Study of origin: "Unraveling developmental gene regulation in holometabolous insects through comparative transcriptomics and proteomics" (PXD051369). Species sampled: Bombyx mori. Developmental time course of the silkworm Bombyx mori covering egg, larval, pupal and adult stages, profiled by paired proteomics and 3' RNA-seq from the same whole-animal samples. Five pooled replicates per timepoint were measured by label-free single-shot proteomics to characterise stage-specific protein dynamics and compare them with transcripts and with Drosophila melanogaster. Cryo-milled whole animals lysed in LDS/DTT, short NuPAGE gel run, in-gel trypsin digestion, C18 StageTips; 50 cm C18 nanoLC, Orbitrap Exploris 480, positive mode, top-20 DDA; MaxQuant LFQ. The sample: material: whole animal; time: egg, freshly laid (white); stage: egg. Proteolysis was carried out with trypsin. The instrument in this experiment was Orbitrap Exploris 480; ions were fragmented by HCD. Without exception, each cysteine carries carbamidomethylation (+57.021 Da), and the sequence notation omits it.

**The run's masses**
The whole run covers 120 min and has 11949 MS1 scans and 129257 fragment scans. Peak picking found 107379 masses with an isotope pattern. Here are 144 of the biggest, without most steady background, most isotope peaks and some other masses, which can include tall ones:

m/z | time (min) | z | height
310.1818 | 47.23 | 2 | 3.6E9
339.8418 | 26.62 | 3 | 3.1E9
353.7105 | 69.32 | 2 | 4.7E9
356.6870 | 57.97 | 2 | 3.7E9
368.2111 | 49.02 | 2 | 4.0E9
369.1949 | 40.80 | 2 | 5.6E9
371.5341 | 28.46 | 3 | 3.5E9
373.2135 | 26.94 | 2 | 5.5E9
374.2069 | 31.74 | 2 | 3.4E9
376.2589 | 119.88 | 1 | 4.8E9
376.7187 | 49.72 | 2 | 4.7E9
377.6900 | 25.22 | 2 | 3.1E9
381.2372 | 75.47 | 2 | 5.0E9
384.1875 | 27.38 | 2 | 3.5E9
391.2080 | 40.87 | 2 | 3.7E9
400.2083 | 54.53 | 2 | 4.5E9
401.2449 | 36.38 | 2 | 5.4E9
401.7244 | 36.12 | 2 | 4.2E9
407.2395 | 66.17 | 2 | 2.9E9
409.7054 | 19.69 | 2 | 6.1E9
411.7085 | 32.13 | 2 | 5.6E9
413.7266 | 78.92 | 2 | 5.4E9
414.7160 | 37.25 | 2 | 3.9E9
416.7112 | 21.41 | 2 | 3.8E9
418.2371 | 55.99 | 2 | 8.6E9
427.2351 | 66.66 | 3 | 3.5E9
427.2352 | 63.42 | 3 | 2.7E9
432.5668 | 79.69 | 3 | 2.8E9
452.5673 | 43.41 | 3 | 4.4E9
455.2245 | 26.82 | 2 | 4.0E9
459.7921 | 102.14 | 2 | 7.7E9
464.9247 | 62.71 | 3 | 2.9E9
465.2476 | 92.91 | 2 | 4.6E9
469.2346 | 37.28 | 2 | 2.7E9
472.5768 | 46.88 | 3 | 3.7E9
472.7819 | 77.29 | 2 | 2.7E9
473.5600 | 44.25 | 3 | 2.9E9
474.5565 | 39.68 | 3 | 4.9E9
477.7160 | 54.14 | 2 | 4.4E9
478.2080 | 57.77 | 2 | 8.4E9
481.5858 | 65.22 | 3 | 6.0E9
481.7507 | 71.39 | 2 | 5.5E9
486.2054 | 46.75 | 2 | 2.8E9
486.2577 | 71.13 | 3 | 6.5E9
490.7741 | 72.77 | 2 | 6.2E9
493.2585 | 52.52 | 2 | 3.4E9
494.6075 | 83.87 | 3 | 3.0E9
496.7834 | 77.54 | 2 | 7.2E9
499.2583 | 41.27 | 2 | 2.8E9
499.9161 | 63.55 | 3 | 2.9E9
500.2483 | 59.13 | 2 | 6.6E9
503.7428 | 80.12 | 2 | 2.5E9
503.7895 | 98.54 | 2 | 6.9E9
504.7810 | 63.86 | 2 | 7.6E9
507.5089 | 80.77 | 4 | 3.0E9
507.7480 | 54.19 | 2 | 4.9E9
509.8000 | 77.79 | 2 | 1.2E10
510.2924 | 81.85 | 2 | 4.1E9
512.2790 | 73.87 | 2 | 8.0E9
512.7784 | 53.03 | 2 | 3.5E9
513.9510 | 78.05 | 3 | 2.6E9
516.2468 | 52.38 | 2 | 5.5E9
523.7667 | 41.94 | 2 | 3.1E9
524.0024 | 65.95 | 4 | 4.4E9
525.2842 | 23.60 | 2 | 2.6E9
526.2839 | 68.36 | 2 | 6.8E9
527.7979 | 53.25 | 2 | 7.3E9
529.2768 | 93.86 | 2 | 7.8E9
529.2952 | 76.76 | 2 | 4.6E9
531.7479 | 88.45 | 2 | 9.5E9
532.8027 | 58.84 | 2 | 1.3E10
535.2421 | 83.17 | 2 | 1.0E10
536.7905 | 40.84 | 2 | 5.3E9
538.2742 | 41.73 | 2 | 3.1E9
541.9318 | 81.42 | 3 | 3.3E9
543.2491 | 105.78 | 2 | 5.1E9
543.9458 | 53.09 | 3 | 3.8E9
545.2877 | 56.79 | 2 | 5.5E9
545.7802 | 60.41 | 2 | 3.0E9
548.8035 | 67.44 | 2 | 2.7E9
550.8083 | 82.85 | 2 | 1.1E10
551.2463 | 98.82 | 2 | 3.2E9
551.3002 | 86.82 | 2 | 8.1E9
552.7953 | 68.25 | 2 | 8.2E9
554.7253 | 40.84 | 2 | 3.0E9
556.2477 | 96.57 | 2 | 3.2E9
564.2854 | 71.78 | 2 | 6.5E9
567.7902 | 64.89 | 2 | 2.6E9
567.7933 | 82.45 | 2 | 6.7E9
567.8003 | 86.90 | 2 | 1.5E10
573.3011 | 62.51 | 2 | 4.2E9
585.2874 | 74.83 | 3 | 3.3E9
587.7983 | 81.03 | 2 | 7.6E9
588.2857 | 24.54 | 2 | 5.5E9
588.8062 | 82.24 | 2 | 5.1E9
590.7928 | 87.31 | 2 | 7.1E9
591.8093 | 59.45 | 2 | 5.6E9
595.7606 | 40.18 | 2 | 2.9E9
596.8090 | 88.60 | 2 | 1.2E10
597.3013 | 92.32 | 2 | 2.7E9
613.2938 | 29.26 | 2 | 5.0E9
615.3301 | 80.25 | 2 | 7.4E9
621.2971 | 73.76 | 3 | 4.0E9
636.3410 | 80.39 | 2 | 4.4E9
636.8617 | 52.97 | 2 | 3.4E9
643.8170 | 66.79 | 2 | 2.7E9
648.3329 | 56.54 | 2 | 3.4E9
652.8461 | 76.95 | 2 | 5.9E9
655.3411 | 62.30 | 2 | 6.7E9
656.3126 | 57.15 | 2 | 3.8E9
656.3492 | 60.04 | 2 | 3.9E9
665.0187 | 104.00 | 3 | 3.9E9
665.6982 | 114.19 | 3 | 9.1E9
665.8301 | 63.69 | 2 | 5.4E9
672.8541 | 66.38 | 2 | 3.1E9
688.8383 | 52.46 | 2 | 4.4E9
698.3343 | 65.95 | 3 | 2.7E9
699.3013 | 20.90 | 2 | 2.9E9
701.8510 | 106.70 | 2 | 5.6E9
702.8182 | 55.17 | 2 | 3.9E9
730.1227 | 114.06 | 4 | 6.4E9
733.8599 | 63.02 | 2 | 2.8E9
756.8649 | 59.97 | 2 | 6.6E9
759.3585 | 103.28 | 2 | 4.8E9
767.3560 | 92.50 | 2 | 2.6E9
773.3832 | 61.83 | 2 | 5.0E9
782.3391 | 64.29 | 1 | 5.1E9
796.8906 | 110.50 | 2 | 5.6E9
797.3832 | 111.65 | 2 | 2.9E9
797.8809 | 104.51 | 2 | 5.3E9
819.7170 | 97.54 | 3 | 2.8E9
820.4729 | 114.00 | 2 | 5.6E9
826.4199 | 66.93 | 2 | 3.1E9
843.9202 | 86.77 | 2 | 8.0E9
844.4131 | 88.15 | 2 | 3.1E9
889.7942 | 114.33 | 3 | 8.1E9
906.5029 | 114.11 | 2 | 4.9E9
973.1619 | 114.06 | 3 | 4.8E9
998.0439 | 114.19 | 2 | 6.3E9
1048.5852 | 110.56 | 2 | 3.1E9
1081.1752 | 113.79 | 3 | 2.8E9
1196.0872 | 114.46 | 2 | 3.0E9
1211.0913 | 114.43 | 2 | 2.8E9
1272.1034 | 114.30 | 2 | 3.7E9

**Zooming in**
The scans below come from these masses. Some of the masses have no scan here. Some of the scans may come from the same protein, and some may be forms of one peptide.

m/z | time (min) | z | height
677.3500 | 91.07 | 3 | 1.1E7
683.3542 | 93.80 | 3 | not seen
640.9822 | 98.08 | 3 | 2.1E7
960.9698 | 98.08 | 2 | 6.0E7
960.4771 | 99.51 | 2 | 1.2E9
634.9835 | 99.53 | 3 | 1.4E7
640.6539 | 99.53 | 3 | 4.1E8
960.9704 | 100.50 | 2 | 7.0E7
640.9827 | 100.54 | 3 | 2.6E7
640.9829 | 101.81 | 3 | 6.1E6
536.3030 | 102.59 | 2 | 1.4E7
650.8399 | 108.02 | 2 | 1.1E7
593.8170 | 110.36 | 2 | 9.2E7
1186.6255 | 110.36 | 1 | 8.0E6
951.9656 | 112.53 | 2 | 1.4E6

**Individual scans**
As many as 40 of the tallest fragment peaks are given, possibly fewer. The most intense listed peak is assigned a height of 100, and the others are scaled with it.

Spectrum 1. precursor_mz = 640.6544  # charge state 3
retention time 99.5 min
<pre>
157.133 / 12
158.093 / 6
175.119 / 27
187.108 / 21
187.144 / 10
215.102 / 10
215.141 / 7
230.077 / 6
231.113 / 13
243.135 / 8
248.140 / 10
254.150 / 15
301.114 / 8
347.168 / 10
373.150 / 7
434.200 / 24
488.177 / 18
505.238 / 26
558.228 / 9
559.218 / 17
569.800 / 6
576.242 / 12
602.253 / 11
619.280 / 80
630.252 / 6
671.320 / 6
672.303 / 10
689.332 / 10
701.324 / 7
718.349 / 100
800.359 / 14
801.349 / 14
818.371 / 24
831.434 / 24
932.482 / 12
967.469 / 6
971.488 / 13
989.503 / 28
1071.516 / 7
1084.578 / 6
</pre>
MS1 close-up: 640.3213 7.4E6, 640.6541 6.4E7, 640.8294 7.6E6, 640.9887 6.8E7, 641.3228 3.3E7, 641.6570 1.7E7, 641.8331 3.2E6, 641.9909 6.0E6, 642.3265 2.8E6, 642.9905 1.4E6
ID: QFNDALELGTIVNASGDR 99%
Peak identities: 175.12: y1; 347.17: y3; 434.20: y4; 505.24: y5; 619.28: y6; 718.35: y7; 831.43: y8; 932.48: y9; 989.50: y10; 576.24: b5; 689.33: b6; 818.37: b7; 158.09: y1-NH3; 602.25: y6-NH3; 701.32: y7-NH3; 971.49: y10-H2O; 1084.58: y11-H2O; 373.15: b3-NH3; 488.18: b4-NH3; 558.23: b5-H2O; 559.22: b5-NH3; 671.32: b6-H2O; 672.30: b6-NH3; 800.36: b7-H2O; 801.35: b7-NH3; 1071.52: b10-H2O; 248.14: a2; 187.14: int(TI-CO); 215.14: int(TI); 230.08: int(ND); 243.14: int(LE); 301.11: int(NDA)

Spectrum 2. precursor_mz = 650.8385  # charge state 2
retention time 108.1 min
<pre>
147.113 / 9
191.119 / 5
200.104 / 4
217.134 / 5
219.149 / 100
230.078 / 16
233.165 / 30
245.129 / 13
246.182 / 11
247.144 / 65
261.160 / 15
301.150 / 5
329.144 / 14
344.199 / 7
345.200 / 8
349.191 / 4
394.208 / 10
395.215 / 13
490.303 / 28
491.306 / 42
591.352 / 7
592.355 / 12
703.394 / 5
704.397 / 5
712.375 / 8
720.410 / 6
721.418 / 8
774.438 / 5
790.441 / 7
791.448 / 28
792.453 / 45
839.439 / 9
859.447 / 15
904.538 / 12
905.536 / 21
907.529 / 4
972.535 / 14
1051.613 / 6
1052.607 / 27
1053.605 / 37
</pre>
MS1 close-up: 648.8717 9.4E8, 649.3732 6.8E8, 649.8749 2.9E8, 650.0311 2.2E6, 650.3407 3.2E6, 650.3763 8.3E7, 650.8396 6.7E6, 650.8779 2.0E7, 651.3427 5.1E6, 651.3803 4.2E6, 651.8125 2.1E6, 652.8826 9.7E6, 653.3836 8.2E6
ID: NDVLFFIYNR 80%
Peak identities: 712.38: y5; 859.45: y6; 972.54: y7; 230.08: b2; 329.14: b3; 301.15: a3

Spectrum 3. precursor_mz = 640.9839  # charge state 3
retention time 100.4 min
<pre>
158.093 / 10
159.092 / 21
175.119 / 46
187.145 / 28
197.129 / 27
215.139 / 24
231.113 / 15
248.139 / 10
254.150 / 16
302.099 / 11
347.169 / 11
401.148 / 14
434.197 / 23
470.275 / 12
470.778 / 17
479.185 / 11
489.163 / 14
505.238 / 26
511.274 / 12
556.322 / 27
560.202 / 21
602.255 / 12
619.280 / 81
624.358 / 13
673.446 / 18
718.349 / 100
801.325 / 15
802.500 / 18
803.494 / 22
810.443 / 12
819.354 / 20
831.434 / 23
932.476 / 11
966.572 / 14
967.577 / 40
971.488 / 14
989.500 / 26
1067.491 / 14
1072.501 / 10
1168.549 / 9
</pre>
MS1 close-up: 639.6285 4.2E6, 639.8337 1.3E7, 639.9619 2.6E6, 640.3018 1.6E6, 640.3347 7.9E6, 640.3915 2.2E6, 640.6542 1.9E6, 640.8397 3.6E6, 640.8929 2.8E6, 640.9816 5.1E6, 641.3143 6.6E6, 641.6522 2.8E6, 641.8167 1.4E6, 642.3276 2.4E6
Against scan 1, the neutral mass is about 0.99 Da heavier. The peaks in common include that scan's y3, y4, y5, y6, y7, y8, y9 and y10. Moved by the same mass: that scan's b7 to 819.35.
ID: QFN[Deamidated]DALELGTIVNASGDR 95%
Peak identities: 175.12: y1; 347.17: y3; 434.20: y4; 505.24: y5; 619.28: y6; 718.35: y7; 831.43: y8; 932.48: y9; 989.50: y10; 819.35: b7; 158.09: y1-NH3; 602.26: y6-NH3; 971.49: y10-H2O; 489.16: b4-NH3; 560.20: b5-NH3; 1072.50: b10-H2O; 248.14: a2; 187.15: int(TI-CO); 197.13: int(TI-H2O); 215.14: int(TI); 302.10: int(N[Deamidated]DA)

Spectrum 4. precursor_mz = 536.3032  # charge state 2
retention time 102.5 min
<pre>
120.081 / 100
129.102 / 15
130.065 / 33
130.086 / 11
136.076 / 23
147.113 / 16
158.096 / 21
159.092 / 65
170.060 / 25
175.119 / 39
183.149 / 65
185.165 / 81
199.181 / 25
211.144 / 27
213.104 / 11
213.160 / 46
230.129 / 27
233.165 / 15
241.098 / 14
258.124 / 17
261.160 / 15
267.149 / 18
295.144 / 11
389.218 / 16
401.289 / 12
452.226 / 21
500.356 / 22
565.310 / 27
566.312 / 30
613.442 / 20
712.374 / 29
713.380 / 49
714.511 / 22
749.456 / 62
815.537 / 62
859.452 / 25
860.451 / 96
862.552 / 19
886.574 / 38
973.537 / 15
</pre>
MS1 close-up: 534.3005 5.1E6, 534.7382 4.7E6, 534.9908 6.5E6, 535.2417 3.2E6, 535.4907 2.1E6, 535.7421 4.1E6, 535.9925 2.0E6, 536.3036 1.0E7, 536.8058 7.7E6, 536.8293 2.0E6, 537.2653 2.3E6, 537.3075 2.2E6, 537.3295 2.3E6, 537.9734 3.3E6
ID: VLFFIYNR 99%
Peak identities: 175.12: y1; 452.23: y3; 565.31: y4; 712.37: y5; 859.45: y6; 213.16: b2; 185.17: a2; 120.08: immonium F; 136.08: immonium Y

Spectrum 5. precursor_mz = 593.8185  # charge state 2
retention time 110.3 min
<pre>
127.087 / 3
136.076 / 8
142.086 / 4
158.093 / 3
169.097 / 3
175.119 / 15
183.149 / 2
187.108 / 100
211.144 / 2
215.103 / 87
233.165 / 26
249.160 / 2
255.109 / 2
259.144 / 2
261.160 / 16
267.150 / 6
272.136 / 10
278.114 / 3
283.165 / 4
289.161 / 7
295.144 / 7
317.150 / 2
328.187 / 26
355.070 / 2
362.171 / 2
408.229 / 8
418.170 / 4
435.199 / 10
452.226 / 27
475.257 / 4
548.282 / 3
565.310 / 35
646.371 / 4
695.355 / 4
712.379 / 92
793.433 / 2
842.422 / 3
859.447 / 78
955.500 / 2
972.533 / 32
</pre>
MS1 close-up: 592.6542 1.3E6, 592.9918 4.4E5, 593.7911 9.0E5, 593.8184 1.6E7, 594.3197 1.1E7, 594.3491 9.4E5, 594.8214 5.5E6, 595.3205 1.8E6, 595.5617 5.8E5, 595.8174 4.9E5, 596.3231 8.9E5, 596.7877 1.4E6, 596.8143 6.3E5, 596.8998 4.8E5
Against scan 4, this peptide measures about 115.03 Da heavier. The peaks in common include scan 4's y1, y3, y4, y5 and y6. Shifted by that mass: that scan's b2 to 328.19 (b3 here).
ID: DVLFFIYNR 99%
Peak identities: 175.12: y1; 289.16: y2; 452.23: y3; 565.31: y4; 712.38: y5; 859.45: y6; 972.53: y7; 215.10: b2; 328.19: b3; 475.26: b4; 158.09: y1-NH3; 272.14: y2-NH3; 435.20: y3-NH3; 548.28: y4-NH3; 695.36: y5-NH3; 842.42: y6-NH3; 955.50: y7-NH3; 187.11: a2; 233.17: int(LF-CO); 261.16: int(LF); 267.15: int(FF-CO); 278.11: int(YN); 295.14: int(FF); 408.23: int(LFF); 136.08: immonium Y

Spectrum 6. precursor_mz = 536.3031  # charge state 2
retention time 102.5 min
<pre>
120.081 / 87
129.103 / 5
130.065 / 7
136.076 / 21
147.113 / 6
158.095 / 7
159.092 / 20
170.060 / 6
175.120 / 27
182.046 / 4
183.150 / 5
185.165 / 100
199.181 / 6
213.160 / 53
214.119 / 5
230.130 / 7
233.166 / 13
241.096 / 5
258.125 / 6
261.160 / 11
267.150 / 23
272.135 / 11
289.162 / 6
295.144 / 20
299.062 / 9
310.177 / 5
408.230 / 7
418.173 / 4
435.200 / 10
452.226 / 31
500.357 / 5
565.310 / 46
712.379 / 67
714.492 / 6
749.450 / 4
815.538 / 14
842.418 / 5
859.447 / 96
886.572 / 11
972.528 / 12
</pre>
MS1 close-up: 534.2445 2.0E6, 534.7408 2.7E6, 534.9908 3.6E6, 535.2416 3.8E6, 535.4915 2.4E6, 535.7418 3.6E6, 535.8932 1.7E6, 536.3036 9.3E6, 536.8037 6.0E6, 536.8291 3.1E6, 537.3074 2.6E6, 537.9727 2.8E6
Same precursor as scan 4 and at about the same time. Recurring here: scan 4's b2, y1, y3, y4, y5 and y6.
ID: VLFFIYNR 99%
Peak identities: 175.12: y1; 289.16: y2; 452.23: y3; 565.31: y4; 712.38: y5; 859.45: y6; 972.53: y7; 213.16: b2; 158.10: y1-NH3; 272.14: y2-NH3; 435.20: y3-NH3; 842.42: y6-NH3; 185.17: a2; 233.17: int(LF-CO); 261.16: int(LF); 267.15: int(FF-CO); 295.14: int(FF); 408.23: int(LFF); 120.08: immonium F; 136.08: immonium Y

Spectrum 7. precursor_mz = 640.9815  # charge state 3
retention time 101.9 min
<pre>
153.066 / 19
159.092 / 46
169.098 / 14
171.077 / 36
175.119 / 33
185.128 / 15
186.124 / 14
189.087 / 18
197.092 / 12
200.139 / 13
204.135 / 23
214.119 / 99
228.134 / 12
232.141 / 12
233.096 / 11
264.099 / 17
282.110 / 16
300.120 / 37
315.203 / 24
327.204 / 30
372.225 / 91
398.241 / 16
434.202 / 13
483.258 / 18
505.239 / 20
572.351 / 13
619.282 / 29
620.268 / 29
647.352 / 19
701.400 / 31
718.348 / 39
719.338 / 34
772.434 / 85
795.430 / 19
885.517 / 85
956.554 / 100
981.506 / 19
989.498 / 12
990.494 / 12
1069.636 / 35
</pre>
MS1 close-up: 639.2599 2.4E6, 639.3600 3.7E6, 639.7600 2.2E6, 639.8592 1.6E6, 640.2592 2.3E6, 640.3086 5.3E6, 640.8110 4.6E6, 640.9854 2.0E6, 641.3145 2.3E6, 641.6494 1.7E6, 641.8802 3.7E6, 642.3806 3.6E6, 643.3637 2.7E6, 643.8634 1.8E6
The same precursor as scan 3. The peaks in common include scan 3's y1, y4, y5, y6, y7 and y10.
ID: QFN[Deamidated]DALELGTIVNASGDR 60%; Q[Deamidated]FNDALELGTIVNASGDR 10%; QFNDALELGTIVN[Deamidated]ASGDR 5%
The peaks do not settle the modification site.
Peak identities, assuming the first: 175.12: y1; 434.20: y4; 505.24: y5; 619.28: y6; 718.35: y7; 989.50: y10; 990.49: y10 iso1

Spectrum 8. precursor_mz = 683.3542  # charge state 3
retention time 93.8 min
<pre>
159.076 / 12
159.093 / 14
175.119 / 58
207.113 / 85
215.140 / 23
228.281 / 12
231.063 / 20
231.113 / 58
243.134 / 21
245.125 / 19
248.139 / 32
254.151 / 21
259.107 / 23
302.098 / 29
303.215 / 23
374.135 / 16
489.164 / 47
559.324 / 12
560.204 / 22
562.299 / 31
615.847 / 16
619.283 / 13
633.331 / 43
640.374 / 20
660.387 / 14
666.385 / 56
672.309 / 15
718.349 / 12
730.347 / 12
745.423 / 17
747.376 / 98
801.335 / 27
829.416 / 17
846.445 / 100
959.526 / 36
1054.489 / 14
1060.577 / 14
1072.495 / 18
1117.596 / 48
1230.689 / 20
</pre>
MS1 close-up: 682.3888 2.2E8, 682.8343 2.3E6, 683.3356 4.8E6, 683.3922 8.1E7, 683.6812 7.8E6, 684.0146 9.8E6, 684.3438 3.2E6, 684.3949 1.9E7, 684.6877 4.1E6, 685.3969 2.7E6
Against scan 1, the neutral mass is about 128.10 Da heavier. Shifted by that mass: that scan's y1 to 303.22 (y2 here), y4 to 562.30 (y5 here), y5 to 633.33 (y6 here), y6 to 747.38 (y7 here), y7 to 846.45 (y8 here).
ID: QFNDALELGTIVNASGDRK 99%
Peak identities: 303.22: y2; 562.30: y5; 633.33: y6; 747.38: y7; 846.45: y8; 959.53: y9; 1060.58: y10; 1117.60: y11; 1230.69: y12; 615.85: y12^2; 730.35: y7-NH3; 829.42: y8-NH3; 259.11: b2-NH3; 672.31: b6-NH3; 801.34: b7-NH3; 1072.50: b10-NH3; 248.14: a2; 159.08: int(GT); 215.14: int(TI); 243.13: int(LE)

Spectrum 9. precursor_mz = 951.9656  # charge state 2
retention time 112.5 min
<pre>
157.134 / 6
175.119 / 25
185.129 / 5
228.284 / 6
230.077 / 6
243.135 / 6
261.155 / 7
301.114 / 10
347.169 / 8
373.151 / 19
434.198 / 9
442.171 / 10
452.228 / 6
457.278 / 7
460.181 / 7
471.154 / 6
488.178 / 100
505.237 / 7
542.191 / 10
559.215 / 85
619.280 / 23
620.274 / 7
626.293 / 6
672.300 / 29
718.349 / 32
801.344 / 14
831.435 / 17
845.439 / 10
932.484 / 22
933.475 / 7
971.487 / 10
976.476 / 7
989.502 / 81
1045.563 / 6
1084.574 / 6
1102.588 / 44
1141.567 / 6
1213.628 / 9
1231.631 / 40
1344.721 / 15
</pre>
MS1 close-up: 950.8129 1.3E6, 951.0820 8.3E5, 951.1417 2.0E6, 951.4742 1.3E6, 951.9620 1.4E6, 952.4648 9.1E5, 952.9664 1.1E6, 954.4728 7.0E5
Against scan 1, this peptide measures about 17.02 Da lighter. Recurring here: that scan's y3, y4, y5, y6, y7, y8, y9 and y10. Shifted by that mass: scan 1's b5 to 559.22, b6 to 672.30, b7 to 801.34.
ID: [Gln->pyro-Glu]-QFNDALELGTIVNASGDR 99%
Peak identities: 175.12: y1; 347.17: y3; 434.20: y4; 505.24: y5; 619.28: y6; 718.35: y7; 831.44: y8; 932.48: y9; 989.50: y10; 1102.59: y11; 1231.63: y12; 1344.72: y13; 373.15: b3; 488.18: b4; 559.22: b5; 672.30: b6; 801.34: b7; 971.49: y10-H2O; 1084.57: y11-H2O; 1213.63: y12-H2O; 471.15: b4-NH3; 542.19: b5-NH3; 460.18: a4; 157.13: int(AL-CO); 185.13: int(AL); 230.08: int(ND); 243.14: int(LE); 301.11: int(NDA)

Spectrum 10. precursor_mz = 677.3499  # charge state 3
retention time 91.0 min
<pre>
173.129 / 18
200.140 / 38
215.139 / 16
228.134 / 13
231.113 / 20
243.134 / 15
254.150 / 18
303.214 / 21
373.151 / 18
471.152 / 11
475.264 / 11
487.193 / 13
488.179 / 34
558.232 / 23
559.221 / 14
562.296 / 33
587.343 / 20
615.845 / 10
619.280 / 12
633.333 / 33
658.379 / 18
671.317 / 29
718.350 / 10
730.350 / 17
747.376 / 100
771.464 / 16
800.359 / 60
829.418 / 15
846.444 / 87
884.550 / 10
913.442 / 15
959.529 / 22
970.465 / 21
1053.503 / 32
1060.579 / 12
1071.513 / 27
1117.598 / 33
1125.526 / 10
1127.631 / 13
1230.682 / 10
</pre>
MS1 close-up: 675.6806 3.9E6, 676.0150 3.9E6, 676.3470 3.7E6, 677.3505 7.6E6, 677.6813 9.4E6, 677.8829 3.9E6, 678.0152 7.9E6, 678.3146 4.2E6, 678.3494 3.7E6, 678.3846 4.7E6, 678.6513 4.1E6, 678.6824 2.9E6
Against scan 8, the neutral mass is about 18.01 Da lighter. The peaks in common include scan 8's y6, y7, y8, y9, y10, y11, y12 and y12^2.
ID: QFNDALE[Dehydrated]LGTIVNASGDRK 85%
Peak identities: 303.21: y2; 475.26: y4; 562.30: y5; 633.33: y6; 747.38: y7; 846.44: y8; 959.53: y9; 1060.58: y10; 1117.60: y11; 1230.68: y12; 615.85: y12^2; 800.36: b7; 913.44: b8; 970.47: b9; 1071.51: b10; 730.35: y7-NH3; 829.42: y8-NH3; 373.15: b3-NH3; 487.19: b4-H2O; 488.18: b4-NH3; 558.23: b5-H2O; 559.22: b5-NH3; 671.32: b6-H2O; 1053.50: b10-H2O; 215.14: int(TI)

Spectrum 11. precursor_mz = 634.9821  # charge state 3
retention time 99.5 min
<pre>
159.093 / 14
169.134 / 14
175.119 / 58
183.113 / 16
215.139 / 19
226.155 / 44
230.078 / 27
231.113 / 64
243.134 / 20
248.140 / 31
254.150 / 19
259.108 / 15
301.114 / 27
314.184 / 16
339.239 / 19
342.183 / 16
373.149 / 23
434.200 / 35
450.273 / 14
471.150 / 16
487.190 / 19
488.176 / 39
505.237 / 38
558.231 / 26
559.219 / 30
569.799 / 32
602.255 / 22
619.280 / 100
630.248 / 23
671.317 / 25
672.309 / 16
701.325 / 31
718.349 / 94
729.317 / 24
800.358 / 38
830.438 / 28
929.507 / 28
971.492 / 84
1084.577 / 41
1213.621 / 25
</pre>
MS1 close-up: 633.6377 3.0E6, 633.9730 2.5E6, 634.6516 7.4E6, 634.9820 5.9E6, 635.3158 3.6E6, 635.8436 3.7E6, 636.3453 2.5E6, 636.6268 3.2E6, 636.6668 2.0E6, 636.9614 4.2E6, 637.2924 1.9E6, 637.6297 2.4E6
The same neutral mass as scan 9, at another charge, but 13 min earlier. The peaks in common include that scan's b3, b4, b5, y1, y4, y5, y6 and y7.
ID: [Gln->pyro-Glu]-QFNDALELGTIVNASGDR 90%
Peak identities: 175.12: y1; 434.20: y4; 505.24: y5; 619.28: y6; 718.35: y7; 259.11: b2; 373.15: b3; 488.18: b4; 559.22: b5; 602.26: y6-NH3; 701.33: y7-NH3; 971.49: y10-H2O; 1084.58: y11-H2O; 1213.62: y12-H2O; 471.15: b4-NH3; 231.11: a2; 215.14: int(TI); 230.08: int(ND); 243.13: int(LE); 301.11: int(NDA)

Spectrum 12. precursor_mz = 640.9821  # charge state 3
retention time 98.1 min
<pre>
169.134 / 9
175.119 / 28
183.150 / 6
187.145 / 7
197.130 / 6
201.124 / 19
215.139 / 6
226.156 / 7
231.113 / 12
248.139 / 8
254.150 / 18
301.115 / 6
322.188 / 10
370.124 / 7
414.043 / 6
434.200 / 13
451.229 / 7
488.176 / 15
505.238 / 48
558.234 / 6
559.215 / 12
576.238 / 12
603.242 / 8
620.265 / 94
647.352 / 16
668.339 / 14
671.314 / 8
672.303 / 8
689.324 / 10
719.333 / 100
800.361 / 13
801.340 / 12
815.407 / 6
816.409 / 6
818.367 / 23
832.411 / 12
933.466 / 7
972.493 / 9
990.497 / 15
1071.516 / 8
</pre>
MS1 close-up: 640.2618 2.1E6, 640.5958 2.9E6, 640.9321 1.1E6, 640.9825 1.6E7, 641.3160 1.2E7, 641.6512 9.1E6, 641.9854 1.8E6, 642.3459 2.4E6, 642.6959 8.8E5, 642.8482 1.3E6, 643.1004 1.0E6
The same precursor as scan 3, but 2 min earlier. A modification may sit on another residue here, which would move the fragments between the two sites. The peaks in common include scan 3's y1, y4 and y5.
ID: QFNDALELGTIVN[Deamidated]ASGDR 99%
Peak identities: 175.12: y1; 434.20: y4; 505.24: y5; 620.27: y6; 719.33: y7; 832.41: y8; 933.47: y9; 576.24: b5; 689.32: b6; 818.37: b7; 603.24: y6-NH3; 488.18: b4-NH3; 558.23: b5-H2O; 559.22: b5-NH3; 671.31: b6-H2O; 672.30: b6-NH3; 800.36: b7-H2O; 801.34: b7-NH3; 1071.52: b10-H2O; 248.14: a2; 187.15: int(TI-CO); 197.13: int(TI-H2O); 215.14: int(TI); 301.12: int(NDA)

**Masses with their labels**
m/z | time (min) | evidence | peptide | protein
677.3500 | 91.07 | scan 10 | QFNDALE[Dehydrated]LGTIVNASGDRK | Low molecular mass lipoprotein PBMHP-12 (P09335)
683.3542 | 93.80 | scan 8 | QFNDALELGTIVNASGDRK | Low molecular mass lipoprotein PBMHP-12 (P09335)
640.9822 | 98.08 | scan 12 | QFNDALELGTIVN[Deamidated]ASGDR | Low molecular mass lipoprotein PBMHP-12 (P09335)
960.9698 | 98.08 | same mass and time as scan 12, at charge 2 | QFNDALELGTIVN[Deamidated]ASGDR | Low molecular mass lipoprotein PBMHP-12 (P09335)
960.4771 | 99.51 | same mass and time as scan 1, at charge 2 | QFNDALELGTIVNASGDR | Low molecular mass lipoprotein PBMHP-12 (P09335)
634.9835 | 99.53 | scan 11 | [Gln->pyro-Glu]-QFNDALELGTIVNASGDR | Low molecular mass lipoprotein PBMHP-12 (P09335)
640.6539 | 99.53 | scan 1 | QFNDALELGTIVNASGDR | Low molecular mass lipoprotein PBMHP-12 (P09335)
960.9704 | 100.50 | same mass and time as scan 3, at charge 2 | QFN[Deamidated]DALELGTIVNASGDR | Low molecular mass lipoprotein PBMHP-12 (P09335)
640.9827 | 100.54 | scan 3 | QFN[Deamidated]DALELGTIVNASGDR | Low molecular mass lipoprotein PBMHP-12 (P09335)
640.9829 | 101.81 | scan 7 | QFN[Deamidated]DALELGTIVNASGDR (uncertain) | Low molecular mass lipoprotein PBMHP-12 (P09335), if the peptide is right
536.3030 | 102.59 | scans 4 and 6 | VLFFIYNR | Low molecular mass lipoprotein PBMHP-12 (P09335) (or a close relative)
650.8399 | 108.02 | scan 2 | NDVLFFIYNR (uncertain) | Low molecular mass lipoprotein PBMHP-12 (P09335) (or a close relative), if the peptide is right
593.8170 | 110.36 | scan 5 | DVLFFIYNR | Low molecular mass lipoprotein PBMHP-12 (P09335) (or a close relative)
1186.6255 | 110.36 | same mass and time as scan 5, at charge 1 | DVLFFIYNR | Low molecular mass lipoprotein PBMHP-12 (P09335) (or a close relative)
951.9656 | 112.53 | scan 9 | [Gln->pyro-Glu]-QFNDALELGTIVNASGDR | Low molecular mass lipoprotein PBMHP-12 (P09335)

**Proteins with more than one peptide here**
- Scans 1, 3, 4, 5, 6, 8, 9, 10, 11 and 12: 4 peptides of Low molecular mass lipoprotein PBMHP-12 (P09335). These scans cover residues 215-242 of its 264 residues. 2 of the peptides could also come from a close relative. Scans 2 and 7 may belong here too.